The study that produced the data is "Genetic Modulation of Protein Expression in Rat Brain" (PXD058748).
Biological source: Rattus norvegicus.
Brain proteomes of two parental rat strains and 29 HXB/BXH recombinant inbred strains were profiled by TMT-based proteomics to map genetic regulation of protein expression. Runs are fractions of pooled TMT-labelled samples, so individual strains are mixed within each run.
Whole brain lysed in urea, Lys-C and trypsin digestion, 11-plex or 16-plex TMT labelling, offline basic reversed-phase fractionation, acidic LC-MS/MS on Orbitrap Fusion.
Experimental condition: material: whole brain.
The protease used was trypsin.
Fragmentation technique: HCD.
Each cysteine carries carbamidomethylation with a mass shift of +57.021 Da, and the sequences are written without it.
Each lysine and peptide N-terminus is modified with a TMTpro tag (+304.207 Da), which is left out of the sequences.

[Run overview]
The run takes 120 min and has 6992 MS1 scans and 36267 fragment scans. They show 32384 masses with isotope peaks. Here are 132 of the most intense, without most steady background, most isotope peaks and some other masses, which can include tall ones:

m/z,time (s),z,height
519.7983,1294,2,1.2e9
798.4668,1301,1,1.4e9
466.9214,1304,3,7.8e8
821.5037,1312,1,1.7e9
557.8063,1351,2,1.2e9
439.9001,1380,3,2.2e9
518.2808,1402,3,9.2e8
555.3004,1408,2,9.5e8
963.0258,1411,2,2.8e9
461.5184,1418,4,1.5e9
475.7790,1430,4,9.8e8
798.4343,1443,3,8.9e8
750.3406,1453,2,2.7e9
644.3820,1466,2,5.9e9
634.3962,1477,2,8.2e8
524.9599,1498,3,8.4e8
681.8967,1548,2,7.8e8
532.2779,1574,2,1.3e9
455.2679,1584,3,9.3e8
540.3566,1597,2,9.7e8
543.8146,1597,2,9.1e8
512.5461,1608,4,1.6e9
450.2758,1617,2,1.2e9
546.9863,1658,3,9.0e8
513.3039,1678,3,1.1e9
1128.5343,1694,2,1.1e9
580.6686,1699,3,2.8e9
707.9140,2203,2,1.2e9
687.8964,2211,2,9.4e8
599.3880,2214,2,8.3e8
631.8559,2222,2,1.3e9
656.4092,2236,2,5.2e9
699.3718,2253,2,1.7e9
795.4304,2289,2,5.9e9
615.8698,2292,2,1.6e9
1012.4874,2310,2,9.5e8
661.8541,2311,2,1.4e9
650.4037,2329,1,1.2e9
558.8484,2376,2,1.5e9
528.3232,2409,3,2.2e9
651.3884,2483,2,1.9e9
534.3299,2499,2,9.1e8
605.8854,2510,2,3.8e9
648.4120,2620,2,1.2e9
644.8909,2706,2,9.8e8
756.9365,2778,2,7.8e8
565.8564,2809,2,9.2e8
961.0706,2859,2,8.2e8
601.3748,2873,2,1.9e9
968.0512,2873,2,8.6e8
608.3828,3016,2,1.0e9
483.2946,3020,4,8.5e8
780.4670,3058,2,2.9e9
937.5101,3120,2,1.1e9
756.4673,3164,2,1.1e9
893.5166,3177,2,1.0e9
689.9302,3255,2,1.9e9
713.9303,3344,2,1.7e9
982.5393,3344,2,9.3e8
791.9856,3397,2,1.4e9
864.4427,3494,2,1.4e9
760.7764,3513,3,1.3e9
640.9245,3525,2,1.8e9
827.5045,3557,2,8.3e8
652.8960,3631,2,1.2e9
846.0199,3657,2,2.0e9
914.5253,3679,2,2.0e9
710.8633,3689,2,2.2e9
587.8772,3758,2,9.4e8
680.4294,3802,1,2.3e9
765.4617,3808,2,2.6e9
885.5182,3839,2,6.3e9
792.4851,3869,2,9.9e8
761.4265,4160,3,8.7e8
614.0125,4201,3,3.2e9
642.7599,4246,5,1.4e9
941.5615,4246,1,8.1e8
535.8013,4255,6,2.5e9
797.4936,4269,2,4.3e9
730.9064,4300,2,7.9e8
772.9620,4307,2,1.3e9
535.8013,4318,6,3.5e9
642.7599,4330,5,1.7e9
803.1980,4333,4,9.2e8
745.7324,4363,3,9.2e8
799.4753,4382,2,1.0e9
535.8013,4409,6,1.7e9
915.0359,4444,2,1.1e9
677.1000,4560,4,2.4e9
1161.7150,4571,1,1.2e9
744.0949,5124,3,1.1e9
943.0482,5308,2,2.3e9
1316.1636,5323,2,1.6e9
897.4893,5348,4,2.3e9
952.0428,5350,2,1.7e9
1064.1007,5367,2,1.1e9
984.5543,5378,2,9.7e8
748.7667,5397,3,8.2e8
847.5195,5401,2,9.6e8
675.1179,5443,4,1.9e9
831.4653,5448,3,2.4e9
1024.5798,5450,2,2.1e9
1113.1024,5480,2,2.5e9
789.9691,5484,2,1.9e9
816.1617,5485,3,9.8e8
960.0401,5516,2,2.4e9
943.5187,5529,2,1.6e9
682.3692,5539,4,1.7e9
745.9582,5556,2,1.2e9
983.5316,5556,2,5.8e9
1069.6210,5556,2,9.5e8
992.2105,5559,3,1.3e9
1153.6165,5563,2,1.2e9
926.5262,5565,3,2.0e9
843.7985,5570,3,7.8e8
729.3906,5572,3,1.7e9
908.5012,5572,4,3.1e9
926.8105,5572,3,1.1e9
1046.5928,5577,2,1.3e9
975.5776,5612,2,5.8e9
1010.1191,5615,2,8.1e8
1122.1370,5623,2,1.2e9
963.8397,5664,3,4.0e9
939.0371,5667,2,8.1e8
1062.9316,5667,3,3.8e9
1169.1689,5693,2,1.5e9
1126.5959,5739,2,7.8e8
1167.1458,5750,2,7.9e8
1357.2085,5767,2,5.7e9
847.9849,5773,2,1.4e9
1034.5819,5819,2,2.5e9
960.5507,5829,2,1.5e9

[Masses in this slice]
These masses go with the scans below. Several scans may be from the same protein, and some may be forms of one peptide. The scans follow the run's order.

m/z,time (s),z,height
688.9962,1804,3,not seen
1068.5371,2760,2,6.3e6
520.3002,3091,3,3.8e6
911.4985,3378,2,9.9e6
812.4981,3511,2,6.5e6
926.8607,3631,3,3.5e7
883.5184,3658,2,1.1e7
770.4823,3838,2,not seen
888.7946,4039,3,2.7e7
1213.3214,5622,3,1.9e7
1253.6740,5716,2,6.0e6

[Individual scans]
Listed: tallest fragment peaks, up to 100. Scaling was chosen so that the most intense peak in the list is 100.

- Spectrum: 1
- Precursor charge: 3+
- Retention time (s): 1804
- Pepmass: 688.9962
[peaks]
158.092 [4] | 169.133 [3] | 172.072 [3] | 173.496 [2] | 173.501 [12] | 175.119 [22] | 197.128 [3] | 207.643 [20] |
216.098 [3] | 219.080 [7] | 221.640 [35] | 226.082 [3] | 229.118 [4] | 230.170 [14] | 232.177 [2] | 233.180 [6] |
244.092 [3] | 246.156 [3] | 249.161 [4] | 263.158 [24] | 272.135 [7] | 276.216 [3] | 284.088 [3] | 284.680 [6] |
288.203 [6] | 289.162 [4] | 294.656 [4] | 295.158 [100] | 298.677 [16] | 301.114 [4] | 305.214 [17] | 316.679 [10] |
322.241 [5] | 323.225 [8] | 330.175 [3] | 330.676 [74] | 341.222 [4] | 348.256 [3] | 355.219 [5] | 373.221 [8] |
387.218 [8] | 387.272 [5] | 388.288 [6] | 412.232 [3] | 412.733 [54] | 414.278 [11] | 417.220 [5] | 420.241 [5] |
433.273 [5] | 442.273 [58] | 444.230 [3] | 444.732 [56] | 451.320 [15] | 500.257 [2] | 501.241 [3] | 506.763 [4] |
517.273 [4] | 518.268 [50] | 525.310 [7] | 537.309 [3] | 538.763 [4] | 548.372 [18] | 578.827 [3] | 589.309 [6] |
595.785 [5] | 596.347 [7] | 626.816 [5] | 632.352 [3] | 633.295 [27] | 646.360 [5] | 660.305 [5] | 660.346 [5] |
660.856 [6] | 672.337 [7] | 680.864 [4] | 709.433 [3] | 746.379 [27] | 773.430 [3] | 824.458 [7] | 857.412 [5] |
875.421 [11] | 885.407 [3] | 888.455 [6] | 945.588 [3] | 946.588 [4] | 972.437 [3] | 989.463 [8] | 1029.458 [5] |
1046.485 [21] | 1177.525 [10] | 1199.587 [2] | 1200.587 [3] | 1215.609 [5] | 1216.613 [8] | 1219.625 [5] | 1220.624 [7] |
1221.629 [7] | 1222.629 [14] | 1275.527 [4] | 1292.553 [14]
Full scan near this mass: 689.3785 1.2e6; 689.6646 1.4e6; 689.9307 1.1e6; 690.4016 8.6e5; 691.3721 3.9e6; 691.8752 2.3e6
Peak labels: 175.12 = y1, 289.16 = y2, 417.22 = y3, 518.27 = y4, 633.30 = y5, 746.38 = y6, 875.42 = y7, 989.46 = y8, 1046.49 = y9, 1177.53 = y10, 1292.55 = y11, 442.27 = b1, 221.64 = b1 2+, 589.31 = b2, 295.16 = b2 2+, 660.35 = b3, 330.68 = b3 2+, 773.43 = b4, 387.22 = b4 2+, 888.46 = b5, 444.73 = b5 2+, 538.76 = b7 2+, 595.79 = b8 2+, 660.31 = b9 2+, 158.09 = y1-NH3, 272.14 = y2-NH3, 500.26 = y4-H2O, 501.24 = y4-NH3, 857.41 = y7-H2O, 972.44 = y8-NH3, 1029.46 = y9-NH3, 1275.53 = y11-NH3, 525.31 = b2-CH4SO, 596.35 = b3-CH4SO, 709.43 = b4-CH4SO, 824.46 = b5-CH4SO, 414.28 = a1, 632.35 = a3, 172.07 = GN internal, 216.10 = NE-CO internal, 219.08 = M[+15.9949]A internal, 226.08 = NE-H2O internal, 229.12 = LD internal, 244.09 = NE internal, 301.11 = GNE internal, 305.21 = tag ion
Assignment: HM[+15.9949]ALDMGNEIDTQNR [0.99]
Protein: Synaptosomal-associated protein 25 (Snap25, P60881)

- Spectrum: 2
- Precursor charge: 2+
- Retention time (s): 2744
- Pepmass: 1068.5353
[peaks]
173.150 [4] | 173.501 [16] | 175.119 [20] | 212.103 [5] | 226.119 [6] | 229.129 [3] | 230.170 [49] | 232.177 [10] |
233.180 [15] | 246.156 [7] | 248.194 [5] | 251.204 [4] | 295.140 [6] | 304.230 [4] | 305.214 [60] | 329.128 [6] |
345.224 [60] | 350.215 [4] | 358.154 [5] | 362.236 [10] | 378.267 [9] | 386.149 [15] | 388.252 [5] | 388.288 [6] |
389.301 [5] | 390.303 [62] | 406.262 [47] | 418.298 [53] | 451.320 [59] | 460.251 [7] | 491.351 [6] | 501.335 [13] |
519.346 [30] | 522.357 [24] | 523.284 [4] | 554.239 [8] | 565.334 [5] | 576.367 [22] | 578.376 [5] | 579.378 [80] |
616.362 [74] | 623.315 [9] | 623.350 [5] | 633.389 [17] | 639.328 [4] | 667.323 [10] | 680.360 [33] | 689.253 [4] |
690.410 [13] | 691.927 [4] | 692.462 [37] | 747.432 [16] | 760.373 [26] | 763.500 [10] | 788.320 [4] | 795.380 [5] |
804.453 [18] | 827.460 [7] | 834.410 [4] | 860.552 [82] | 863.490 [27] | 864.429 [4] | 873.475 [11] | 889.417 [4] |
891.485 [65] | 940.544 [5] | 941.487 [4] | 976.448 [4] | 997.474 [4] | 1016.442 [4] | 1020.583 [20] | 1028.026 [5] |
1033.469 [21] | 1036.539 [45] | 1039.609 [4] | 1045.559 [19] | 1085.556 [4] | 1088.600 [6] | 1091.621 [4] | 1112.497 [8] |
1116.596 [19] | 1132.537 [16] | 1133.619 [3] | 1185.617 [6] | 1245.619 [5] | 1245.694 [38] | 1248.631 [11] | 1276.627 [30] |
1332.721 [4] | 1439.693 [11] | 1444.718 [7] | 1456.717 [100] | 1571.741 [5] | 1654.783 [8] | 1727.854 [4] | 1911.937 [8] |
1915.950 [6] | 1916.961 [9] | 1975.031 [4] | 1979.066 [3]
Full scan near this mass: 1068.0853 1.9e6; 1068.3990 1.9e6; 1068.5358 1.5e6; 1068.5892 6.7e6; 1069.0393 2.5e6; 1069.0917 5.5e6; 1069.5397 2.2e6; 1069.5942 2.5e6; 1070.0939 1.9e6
Peak labels: 175.12 = y1, 246.16 = y2, 345.22 = y3, 460.25 = y4, 623.32 = y5, 760.37 = y6, 889.42 = y7, 976.45 = y8, 1033.47 = y9, 1132.54 = y10, 1245.62 = y11, 1456.72 = y13, 1571.74 = y14, 418.30 = b1, 565.33 = b2, 680.36 = b3, 229.13 = y2-NH3, 1016.44 = y9-NH3, 1439.69 = y13-NH3, 1654.78 = y15-CH4SO, 501.34 = b2-CH4SO, 616.36 = b3-CH4SO, 827.46 = b5-CH4SO, 940.54 = b6-CH4SO, 1039.61 = b7-CH4SO, 1727.85 = b13-CH4SO, 390.30 = a1, 1036.54 = precursor-CH4SO 2+, 305.21 = tag ion
Assignment: IM[+15.9949]DPNIVGSEHYDVAR [0.99]
Protein: ATP synthase F(1) complex catalytic subunit beta, mitochondrial (Atp5f1b, P10719)

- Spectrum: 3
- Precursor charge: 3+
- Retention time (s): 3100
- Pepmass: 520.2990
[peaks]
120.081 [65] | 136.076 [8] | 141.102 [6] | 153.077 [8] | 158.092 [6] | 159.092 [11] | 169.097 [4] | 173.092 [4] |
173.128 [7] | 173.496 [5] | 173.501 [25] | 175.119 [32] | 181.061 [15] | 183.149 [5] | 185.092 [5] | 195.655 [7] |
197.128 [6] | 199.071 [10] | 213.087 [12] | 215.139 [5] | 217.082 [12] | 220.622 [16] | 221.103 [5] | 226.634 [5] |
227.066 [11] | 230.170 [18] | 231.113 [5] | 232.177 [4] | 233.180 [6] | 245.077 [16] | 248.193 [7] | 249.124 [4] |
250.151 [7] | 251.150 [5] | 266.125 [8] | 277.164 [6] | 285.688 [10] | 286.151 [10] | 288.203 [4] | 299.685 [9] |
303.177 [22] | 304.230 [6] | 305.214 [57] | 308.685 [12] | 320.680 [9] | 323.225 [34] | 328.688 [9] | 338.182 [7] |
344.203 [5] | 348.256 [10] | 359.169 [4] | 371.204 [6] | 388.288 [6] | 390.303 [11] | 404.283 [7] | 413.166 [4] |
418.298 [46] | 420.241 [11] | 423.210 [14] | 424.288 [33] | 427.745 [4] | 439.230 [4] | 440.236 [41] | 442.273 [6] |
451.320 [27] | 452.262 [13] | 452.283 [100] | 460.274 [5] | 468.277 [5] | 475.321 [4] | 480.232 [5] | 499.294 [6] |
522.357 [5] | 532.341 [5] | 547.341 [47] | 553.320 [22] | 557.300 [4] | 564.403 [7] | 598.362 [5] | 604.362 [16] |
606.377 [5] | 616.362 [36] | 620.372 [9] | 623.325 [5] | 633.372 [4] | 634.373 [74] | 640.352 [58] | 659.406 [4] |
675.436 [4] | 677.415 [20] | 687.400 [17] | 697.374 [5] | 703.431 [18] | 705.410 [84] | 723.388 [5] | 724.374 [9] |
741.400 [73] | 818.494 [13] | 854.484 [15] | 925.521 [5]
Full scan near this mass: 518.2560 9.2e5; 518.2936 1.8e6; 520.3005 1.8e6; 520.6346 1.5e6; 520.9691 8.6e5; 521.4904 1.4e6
Peak labels: 175.12 = y1, 303.18 = y2, 440.24 = y3, 220.62 = y3 2+, 553.32 = y4, 277.16 = y4 2+, 640.35 = y5, 320.68 = y5 2+, 741.40 = y6, 371.20 = y6 2+, 854.48 = y7, 427.75 = y7 2+, 925.52 = y8, 418.30 = b1, 547.34 = b2, 634.37 = b3, 705.41 = b4, 818.49 = b5, 158.09 = y1-NH3, 286.15 = y2-NH3, 423.21 = y3-NH3, 623.33 = y5-NH3, 723.39 = y6-H2O, 724.37 = y6-NH3, 616.36 = b3-H2O, 687.40 = b4-H2O, 390.30 = a1, 606.38 = a3, 677.42 = a4, 197.13 = LT-H2O internal, 199.07 = ES-H2O internal, 215.14 = LT internal, 217.08 = ES internal, 251.15 = LH internal, 266.13 = HQ internal, 338.18 = SLH internal, 439.23 = TSLH internal, 305.21 = tag ion
Assignment: IESALTSLHQR [0.99]
Protein: Neuronal pentraxin-1 (Nptx1, P47971)

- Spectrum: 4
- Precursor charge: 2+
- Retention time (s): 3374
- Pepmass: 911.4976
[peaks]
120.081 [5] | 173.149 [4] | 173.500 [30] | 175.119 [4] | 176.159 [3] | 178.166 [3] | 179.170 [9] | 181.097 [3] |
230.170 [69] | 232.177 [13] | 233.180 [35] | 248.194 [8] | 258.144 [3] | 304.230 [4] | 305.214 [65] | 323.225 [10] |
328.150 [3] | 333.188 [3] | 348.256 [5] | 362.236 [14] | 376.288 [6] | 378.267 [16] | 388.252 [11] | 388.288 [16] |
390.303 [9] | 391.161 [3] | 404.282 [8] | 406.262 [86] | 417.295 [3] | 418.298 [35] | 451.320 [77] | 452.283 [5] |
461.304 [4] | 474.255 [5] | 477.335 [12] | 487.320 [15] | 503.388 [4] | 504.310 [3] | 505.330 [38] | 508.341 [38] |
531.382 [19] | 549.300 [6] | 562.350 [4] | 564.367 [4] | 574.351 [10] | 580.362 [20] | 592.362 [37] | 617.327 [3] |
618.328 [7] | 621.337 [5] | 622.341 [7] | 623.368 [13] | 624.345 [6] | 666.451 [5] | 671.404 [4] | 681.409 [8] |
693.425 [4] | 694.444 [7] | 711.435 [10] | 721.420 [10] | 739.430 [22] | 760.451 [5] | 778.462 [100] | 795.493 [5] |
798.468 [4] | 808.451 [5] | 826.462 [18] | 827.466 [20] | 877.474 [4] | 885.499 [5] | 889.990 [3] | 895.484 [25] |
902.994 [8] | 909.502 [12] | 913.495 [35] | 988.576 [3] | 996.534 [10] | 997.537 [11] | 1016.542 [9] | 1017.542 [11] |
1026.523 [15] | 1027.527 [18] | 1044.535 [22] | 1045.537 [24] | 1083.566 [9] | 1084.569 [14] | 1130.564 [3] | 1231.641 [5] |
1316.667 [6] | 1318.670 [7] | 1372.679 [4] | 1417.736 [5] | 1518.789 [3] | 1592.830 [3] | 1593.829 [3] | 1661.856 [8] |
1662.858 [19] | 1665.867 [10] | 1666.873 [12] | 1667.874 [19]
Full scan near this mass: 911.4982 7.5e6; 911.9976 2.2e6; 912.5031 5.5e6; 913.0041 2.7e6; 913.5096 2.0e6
Peak labels: 451.32 = y1, 580.36 = y2, 681.41 = y3, 778.46 = y4, 909.50 = y5, 996.53 = y6, 1083.57 = y7, 406.26 = b1, 505.33 = b2, 592.36 = b3, 739.43 = b4, 826.46 = b5, 913.50 = b6, 1044.54 = b7, 562.35 = y2-H2O, 760.45 = y4-H2O, 487.32 = b2-H2O, 574.35 = b3-H2O, 721.42 = b4-H2O, 808.45 = b5-H2O, 895.48 = b6-H2O, 1026.52 = b7-H2O, 378.27 = a1, 477.34 = a2, 564.37 = a3, 711.44 = a4, 798.47 = a5, 885.50 = a6, 1016.54 = a7, 902.99 = precursor-NH3 2+, 328.15 = PTE internal, 120.08 = imm F, 305.21 = tag ion, 997.54 = y6 M+1, 1027.53 = b7-H2O M+1, 1045.54 = b7 M+1
Assignment: TVSFSSMPTEK [0.99]
Protein: Phosphoinositide phospholipase C (Plcl2, F1M324)

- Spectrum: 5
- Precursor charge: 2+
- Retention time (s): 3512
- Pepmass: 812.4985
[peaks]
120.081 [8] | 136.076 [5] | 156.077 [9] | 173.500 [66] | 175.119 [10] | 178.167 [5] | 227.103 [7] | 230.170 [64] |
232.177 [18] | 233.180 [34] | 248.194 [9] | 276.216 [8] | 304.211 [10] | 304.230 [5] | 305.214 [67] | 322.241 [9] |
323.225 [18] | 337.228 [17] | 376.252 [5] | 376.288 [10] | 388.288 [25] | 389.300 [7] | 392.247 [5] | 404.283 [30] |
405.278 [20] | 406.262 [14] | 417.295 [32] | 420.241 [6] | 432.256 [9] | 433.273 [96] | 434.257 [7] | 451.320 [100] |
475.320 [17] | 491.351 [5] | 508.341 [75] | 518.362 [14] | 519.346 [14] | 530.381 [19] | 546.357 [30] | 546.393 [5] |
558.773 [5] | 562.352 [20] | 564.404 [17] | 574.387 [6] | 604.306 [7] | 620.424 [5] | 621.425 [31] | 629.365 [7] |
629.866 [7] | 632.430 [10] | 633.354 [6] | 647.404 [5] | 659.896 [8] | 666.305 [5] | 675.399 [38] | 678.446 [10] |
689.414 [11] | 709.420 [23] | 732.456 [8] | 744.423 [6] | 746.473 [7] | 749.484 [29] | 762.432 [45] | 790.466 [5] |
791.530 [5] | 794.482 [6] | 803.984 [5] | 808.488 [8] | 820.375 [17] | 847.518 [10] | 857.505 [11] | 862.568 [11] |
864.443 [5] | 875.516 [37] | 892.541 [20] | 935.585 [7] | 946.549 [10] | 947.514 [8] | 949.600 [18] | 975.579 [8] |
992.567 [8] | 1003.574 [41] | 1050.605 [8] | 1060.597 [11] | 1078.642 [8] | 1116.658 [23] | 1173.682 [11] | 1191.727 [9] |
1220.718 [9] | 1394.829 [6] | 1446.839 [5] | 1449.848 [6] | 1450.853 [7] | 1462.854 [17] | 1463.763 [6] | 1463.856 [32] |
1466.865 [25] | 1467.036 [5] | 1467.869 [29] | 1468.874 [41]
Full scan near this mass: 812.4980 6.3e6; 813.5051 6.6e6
Peak labels: 451.32 = y1, 508.34 = y2, 621.43 = y3, 749.48 = y4, 862.57 = y5, 949.60 = y6, 1078.64 = y7, 1191.73 = y8, 433.27 = b1, 546.36 = b2, 675.40 = b3, 762.43 = b4, 875.52 = b5, 1003.57 = b6, 1116.66 = b7, 1173.68 = b8, 732.46 = y4-NH3, 744.42 = b4-H2O, 857.51 = b5-H2O, 405.28 = a1, 518.36 = a2, 647.40 = a3, 847.52 = a5, 975.58 = a6, 803.98 = precursor-NH3 2+, 305.21 = tag ion
Assignment: QIESLQLGK [0.99]
Protein: RAS guanyl-releasing protein 1 (Rasgrp1, Q9R1K8)

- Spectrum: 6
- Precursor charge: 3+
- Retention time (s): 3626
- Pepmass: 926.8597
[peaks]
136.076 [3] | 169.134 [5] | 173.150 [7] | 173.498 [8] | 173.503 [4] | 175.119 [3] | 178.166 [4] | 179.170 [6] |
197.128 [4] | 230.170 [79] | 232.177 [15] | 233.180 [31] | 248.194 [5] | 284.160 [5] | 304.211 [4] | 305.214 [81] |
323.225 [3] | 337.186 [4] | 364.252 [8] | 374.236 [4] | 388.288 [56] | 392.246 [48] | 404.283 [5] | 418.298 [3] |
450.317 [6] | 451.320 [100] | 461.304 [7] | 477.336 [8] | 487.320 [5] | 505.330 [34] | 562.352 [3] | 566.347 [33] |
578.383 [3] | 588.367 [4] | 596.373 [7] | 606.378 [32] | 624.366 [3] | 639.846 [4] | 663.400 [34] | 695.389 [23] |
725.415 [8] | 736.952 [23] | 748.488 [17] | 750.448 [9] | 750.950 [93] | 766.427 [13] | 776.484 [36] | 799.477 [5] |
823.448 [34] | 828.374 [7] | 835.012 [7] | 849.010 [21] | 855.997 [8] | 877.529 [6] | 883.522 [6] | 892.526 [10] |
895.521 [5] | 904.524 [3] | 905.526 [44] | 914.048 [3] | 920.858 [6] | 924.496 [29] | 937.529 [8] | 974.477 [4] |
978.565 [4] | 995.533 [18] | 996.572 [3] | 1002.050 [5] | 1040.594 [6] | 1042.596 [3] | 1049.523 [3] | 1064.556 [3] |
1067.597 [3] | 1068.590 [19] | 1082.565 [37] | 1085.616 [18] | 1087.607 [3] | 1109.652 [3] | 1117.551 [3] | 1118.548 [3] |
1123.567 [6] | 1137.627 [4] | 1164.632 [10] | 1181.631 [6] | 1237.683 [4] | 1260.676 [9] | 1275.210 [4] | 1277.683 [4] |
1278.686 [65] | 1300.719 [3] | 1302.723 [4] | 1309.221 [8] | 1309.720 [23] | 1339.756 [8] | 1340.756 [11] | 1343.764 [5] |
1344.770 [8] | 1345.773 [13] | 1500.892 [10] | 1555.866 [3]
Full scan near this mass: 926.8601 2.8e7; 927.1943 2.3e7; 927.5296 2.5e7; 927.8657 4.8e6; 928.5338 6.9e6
Peak labels: 451.32 = y1, 566.35 = y2, 695.39 = y3, 766.43 = y4, 823.45 = y5, 924.50 = y6, 995.53 = y7, 1082.57 = y8, 1181.63 = y9, 1278.69 = y10, 639.85 = y10 2+, 856.00 = y11 2+, 937.53 = y12 2+, 1002.05 = y13 2+, 1137.63 = y16 2+, 392.25 = b1, 505.33 = b2, 606.38 = b3, 663.40 = b4, 776.48 = b5, 905.53 = b6, 1068.59 = b7, 1500.89 = b8, 750.95 = b8 2+, 799.48 = b9 2+, 849.01 = b10 2+, 892.53 = b11 2+, 978.57 = b13 2+, 1042.60 = b15 2+, 1164.63 = b17 2+, 1064.56 = y8-H2O, 1260.68 = y10-H2O, 487.32 = b2-H2O, 588.37 = b3-H2O, 883.52 = b11-H2O 2+, 364.25 = a1, 477.34 = a2, 578.38 = a3, 748.49 = a5, 877.53 = a6, 1040.59 = a7, 920.86 = precursor-H2O 3+, 169.13 = PV-CO internal, 197.13 = PV internal, 284.16 = PVS internal, 596.37 = YK internal, 725.42 = EYK internal, 136.08 = imm Y, 305.21 = tag ion
Assignment: SLTGIEYKPVSATGAEDK [0.99]
Protein: Bifunctional glutamate/proline--tRNA ligase (Eprs1, A0A8I6GJ92)

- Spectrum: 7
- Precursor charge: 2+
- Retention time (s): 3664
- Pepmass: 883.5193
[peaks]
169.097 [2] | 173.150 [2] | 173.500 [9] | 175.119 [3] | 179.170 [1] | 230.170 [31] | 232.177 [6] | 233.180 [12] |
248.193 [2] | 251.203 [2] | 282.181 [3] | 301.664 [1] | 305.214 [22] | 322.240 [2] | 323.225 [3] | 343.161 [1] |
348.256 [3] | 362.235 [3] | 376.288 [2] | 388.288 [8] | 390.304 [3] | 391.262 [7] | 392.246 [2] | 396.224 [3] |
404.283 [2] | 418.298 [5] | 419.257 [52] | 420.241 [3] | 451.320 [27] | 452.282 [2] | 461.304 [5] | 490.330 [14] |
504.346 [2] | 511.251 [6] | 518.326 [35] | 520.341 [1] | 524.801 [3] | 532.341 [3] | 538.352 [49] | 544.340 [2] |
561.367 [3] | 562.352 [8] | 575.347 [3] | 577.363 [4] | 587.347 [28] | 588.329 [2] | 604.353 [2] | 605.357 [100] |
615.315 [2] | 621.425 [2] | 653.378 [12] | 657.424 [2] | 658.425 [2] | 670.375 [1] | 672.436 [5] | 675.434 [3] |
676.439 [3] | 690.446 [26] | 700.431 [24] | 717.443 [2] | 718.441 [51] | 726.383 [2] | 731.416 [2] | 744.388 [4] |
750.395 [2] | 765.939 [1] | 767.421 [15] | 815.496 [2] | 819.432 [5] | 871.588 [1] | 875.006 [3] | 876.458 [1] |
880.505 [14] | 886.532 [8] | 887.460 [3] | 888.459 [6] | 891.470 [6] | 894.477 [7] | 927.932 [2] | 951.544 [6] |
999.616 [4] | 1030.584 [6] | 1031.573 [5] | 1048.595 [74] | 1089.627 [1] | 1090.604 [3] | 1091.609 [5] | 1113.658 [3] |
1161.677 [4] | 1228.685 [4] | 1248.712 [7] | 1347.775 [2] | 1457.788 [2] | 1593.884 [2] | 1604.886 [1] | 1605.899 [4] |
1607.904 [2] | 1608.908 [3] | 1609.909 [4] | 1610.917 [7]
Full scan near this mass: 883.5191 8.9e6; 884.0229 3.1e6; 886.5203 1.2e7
Peak labels: 451.32 = y1, 538.35 = y2, 653.38 = y3, 767.42 = y4, 880.51 = y5, 951.54 = y6, 1048.60 = y7, 524.80 = y7 2+, 1161.68 = y8, 1248.71 = y9, 1347.78 = y10, 419.26 = b1, 518.33 = b2, 605.36 = b3, 718.44 = b4, 815.50 = b5, 886.53 = b6, 999.62 = b7, 1113.66 = b8, 1228.69 = b9, 520.34 = y2-H2O, 750.40 = y4-NH3, 1030.58 = y7-H2O, 1031.57 = y7-NH3, 587.35 = b3-H2O, 588.33 = b3-NH3, 700.43 = b4-H2O, 391.26 = a1, 490.33 = a2, 577.36 = a3, 690.45 = a4, 875.01 = precursor-NH3 2+, 169.10 = PA internal, 282.18 = IPA internal, 343.16 = LND internal, 396.22 = PALN internal, 511.25 = PALND internal, 305.21 = tag ion
Assignment: NVSIPALNDSK [0.99]
Protein: Gamma-aminobutyric acid type B receptor subunit 2 (Gabbr2, O88871)

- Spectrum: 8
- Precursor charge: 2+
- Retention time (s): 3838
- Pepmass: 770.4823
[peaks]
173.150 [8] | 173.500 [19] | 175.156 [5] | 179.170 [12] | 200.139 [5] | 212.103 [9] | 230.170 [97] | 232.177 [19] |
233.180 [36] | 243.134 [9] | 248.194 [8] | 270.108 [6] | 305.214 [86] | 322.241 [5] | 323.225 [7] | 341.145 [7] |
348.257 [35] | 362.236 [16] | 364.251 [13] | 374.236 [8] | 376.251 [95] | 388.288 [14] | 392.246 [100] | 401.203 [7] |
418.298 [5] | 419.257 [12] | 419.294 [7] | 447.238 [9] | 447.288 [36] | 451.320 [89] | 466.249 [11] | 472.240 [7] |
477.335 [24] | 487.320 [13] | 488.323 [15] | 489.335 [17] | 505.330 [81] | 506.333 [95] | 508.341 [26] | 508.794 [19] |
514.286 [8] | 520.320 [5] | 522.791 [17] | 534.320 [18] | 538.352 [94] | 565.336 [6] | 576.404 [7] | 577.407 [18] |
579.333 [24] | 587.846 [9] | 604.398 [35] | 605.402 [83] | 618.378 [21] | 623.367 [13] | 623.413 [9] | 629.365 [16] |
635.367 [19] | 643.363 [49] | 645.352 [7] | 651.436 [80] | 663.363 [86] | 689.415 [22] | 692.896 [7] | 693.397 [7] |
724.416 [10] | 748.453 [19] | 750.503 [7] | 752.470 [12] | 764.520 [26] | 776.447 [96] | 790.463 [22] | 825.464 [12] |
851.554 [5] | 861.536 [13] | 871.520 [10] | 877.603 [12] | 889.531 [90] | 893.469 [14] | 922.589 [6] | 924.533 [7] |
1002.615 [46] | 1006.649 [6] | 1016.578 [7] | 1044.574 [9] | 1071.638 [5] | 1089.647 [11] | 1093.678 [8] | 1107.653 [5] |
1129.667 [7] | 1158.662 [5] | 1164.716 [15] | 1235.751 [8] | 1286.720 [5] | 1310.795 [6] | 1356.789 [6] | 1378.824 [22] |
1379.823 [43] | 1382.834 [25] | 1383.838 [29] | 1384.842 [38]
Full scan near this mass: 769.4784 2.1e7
Peak labels: 451.32 = y1, 538.35 = y2, 651.44 = y3, 750.50 = y4, 851.55 = y5, 922.59 = y6, 1164.72 = y8, 376.25 = b1, 489.34 = b2, 618.38 = b3, 689.42 = b4, 790.46 = b5, 889.53 = b6, 1002.62 = b7, 1089.65 = b8, 871.52 = b6-H2O, 1071.64 = b8-H2O, 348.26 = a1, 861.54 = a6, 401.20 = EATV internal, 305.21 = tag ion
Assignment: ALEATVLSK [0.99]
Protein: Gasdermin domain containing 1 (Predicted), isoform CRA_a (Gsdmd, A6HS22)

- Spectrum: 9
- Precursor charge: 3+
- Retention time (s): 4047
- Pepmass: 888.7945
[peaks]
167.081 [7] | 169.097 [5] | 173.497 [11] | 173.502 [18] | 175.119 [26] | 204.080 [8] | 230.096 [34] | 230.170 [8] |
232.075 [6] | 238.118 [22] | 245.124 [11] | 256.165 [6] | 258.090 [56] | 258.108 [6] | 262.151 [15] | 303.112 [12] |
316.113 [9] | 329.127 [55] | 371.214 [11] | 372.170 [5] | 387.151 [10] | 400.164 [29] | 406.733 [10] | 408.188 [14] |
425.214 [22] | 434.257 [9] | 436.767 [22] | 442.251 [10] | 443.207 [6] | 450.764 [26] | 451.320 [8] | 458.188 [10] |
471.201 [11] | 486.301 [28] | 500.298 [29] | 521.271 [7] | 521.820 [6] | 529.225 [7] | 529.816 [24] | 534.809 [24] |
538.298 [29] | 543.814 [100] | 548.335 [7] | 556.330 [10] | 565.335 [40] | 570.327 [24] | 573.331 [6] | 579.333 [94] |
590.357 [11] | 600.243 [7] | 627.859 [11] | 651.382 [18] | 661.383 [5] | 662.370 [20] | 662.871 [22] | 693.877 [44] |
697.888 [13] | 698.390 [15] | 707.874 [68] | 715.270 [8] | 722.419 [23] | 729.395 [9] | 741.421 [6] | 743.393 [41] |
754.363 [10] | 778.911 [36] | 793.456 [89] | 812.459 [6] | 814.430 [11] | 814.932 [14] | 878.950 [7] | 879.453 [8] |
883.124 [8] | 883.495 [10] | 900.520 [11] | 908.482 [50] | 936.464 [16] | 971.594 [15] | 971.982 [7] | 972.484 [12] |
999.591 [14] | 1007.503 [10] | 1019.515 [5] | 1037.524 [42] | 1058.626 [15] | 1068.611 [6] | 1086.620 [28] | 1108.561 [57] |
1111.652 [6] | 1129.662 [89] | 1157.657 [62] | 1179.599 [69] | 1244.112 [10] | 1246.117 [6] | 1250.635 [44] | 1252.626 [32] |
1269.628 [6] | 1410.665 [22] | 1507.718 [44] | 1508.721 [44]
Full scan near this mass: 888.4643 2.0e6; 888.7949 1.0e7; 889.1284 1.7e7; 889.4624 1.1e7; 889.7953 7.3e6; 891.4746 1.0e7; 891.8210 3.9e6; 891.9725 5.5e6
Peak labels: 175.12 = y1, 262.15 = y2, 425.21 = y3, 538.30 = y4, 651.38 = y5, 722.42 = y6, 793.46 = y7, 908.48 = y8, 1037.52 = y9, 1108.56 = y10, 1179.60 = y11, 1250.64 = y12, 1410.67 = y13, 1507.72 = y14, 754.36 = y14 2+, 434.26 = b1, 590.36 = b2, 900.52 = b6, 450.76 = b6 2+, 999.59 = b7, 500.30 = b7 2+, 1086.62 = b8, 543.81 = b8 2+, 1157.66 = b9, 579.33 = b9 2+, 627.86 = b10 2+, 707.87 = b11 2+, 743.39 = b12 2+, 778.91 = b13 2+, 814.43 = b14 2+, 878.95 = b15 2+, 936.46 = b16 2+, 971.98 = b17 2+, 1007.50 = b18 2+, 245.12 = y2-NH3, 408.19 = y3-NH3, 521.27 = y4-NH3, 1019.52 = y9-H2O, 573.33 = b2-NH3, 741.42 = b4-NH3, 371.21 = b4-NH3 2+, 812.46 = b5-NH3, 406.73 = b5-NH3 2+, 883.50 = b6-NH3, 442.25 = b6-NH3 2+, 1068.61 = b8-H2O, 534.81 = b8-H2O 2+, 570.33 = b9-H2O 2+, 971.59 = a7, 1058.63 = a8, 1129.66 = a9, 883.12 = precursor-NH3 3+, 169.10 = PA internal, 204.08 = CA-CO internal, 230.10 = PC-CO internal, 232.08 = CA internal, 256.17 = AAI internal, 258.09 = PC internal, 258.11 = DAA internal, 303.11 = CAA internal, 316.11 = AED internal, 329.13 = APC internal, 387.15 = AAED internal, 400.16 = APCA internal, 471.20 = PCAAA internal, 600.24 = PCAAAE internal, 814.93 = b14 2+ M+1, 879.45 = b15 2+ M+1, 972.48 = b17 2+ M+1, 1508.72 = y14 M+1
Assignment: ERPAAAVSAPCAAAEDAAILYSR [0.99]
Protein: Bifunctional glutamate/proline--tRNA ligase (Eprs1, A0A8I6GJ92)

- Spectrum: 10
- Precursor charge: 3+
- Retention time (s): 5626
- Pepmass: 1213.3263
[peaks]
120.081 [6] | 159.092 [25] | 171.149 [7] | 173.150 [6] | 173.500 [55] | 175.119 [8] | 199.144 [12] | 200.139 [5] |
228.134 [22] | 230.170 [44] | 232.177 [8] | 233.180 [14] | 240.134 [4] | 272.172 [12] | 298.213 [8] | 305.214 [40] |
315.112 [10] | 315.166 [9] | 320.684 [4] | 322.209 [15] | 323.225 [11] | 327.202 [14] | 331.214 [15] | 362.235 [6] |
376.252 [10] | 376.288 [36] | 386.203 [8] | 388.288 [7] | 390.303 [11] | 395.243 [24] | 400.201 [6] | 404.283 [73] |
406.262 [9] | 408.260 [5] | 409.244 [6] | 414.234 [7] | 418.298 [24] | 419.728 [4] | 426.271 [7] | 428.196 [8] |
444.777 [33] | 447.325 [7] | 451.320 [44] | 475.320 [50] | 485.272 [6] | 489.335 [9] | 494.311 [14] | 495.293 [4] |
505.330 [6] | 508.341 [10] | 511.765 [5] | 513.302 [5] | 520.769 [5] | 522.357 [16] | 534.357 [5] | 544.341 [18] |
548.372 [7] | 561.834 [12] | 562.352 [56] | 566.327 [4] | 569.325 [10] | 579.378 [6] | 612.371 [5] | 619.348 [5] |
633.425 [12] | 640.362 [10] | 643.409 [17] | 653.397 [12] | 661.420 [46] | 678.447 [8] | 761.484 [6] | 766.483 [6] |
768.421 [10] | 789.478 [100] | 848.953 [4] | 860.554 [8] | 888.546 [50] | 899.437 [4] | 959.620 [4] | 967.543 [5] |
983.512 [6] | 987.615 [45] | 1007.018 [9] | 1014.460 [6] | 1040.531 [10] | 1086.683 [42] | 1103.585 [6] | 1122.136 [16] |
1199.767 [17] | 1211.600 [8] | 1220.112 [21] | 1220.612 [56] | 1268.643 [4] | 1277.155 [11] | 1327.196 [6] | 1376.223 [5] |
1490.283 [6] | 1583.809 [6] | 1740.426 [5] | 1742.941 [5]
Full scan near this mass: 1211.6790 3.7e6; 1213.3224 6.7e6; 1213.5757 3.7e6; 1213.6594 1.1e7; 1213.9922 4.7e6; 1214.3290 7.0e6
Peak labels: 451.32 = y1, 522.36 = y2, 653.40 = y3, 327.20 = y3 2+, 766.48 = y4, 561.83 = y7 2+, 619.35 = y8 2+, 1220.11 = y19 2+, 404.28 = b1, 475.32 = b2, 562.35 = b3, 661.42 = b4, 789.48 = b5, 888.55 = b6, 987.62 = b7, 1086.68 = b8, 1199.77 = b9, 505.33 = y2-NH3, 1211.60 = y19-NH3 2+, 544.34 = b3-H2O, 643.41 = b4-H2O, 376.29 = a1, 447.33 = a2, 534.36 = a3, 633.43 = a4, 761.48 = a5, 860.55 = a6, 959.62 = a7, 171.15 = VV-CO internal, 199.14 = VV internal, 200.14 = VQ-CO internal, 228.13 = VQ internal, 298.21 = VVV internal, 315.11 = PCG internal, 315.17 = SVQ internal, 386.20 = ASVQ internal, 414.23 = SVQV internal, 426.27 = VQVV internal, 428.20 = IPCG internal, 305.21 = tag ion, 1220.61 = y19 2+ M+1
Assignment: VASVQVVVIPCGITNTLSEEDREALMAK [0.99]
Protein: Bifunctional glutamate/proline--tRNA ligase (Eprs1, A0A8I6GJ92)

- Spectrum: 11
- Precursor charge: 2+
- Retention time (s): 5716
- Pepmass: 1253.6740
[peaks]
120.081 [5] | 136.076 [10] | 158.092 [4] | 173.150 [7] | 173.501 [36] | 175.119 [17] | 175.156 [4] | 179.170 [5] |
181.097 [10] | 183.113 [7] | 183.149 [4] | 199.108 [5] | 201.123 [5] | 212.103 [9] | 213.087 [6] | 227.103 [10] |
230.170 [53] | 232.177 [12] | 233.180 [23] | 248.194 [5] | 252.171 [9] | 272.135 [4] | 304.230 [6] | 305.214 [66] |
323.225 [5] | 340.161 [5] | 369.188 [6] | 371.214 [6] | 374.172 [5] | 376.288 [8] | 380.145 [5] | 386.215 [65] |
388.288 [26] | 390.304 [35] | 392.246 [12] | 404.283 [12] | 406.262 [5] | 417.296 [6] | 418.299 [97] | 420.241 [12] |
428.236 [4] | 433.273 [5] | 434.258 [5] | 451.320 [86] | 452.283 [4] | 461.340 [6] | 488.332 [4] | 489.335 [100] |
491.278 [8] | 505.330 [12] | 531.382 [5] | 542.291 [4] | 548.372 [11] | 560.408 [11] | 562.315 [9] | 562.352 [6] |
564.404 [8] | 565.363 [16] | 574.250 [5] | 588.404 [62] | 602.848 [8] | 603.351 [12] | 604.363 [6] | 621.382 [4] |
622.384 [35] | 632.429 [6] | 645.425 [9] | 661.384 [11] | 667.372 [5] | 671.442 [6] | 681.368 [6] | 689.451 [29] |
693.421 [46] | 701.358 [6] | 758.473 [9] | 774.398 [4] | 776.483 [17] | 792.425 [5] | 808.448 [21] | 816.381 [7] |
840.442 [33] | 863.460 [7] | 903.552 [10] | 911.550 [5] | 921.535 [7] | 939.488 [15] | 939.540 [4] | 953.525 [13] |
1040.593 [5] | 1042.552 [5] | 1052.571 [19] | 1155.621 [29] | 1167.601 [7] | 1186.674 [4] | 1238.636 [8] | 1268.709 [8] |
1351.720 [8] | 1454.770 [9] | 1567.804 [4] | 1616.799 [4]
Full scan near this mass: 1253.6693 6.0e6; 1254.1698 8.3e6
Peak labels: 451.32 = y1, 565.36 = y2, 622.38 = y3, 693.42 = y4, 808.45 = y5, 939.49 = y6, 1052.57 = y7, 1167.60 = y8, 1238.64 = y9, 1351.72 = y10, 1567.80 = y12, 418.30 = b1, 489.34 = b2, 588.40 = b3, 689.45 = b4, 776.48 = b5, 939.54 = b6, 1040.59 = b7, 1155.62 = b8, 1268.71 = b9, 1454.77 = b11, 671.44 = b4-H2O, 758.47 = b5-H2O, 921.54 = b6-H2O, 390.30 = a1, 461.34 = a2, 560.41 = a3, 911.55 = a6, 183.11 = VT-H2O internal, 201.12 = VT internal, 380.15 = YTD internal, 136.08 = imm Y, 305.21 = tag ion
Assignment: LAVTSYTDIADLMDAGNK [0.99]
Protein: Kinesin-like protein KIF1B (Kif1b, O88658)

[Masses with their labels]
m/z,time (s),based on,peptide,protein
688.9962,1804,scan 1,HM[+15.9949]ALDMGNEIDTQNR,Snap25
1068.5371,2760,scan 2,IM[+15.9949]DPNIVGSEHYDVAR,Atp5f1b
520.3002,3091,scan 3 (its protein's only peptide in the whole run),IESALTSLHQR,Nptx1 (rests on one peptide)
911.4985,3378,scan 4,TVSFSSMPTEK,Plcl2
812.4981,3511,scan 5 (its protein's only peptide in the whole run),QIESLQLGK,Rasgrp1 (rests on one peptide)
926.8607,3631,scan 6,SLTGIEYKPVSATGAEDK,Eprs1
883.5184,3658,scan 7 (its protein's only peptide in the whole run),NVSIPALNDSK,Gabbr2 (rests on one peptide)
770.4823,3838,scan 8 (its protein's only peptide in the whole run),ALEATVLSK,Gsdmd (rests on one peptide)
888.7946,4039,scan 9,ERPAAAVSAPCAAAEDAAILYSR,Eprs1
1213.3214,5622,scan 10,VASVQVVVIPCGITNTLSEEDREALMAK,Eprs1
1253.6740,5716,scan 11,LAVTSYTDIADLMDAGNK,Kif1b

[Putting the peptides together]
- Scans 6, 9 and 10: 3 peptides of Bifunctional glutamate/proline--tRNA ligase (Eprs1, A0A8I6GJ92). These scans cover residues 741-763, 951-968 and 1306-1333 of its 1519 residues.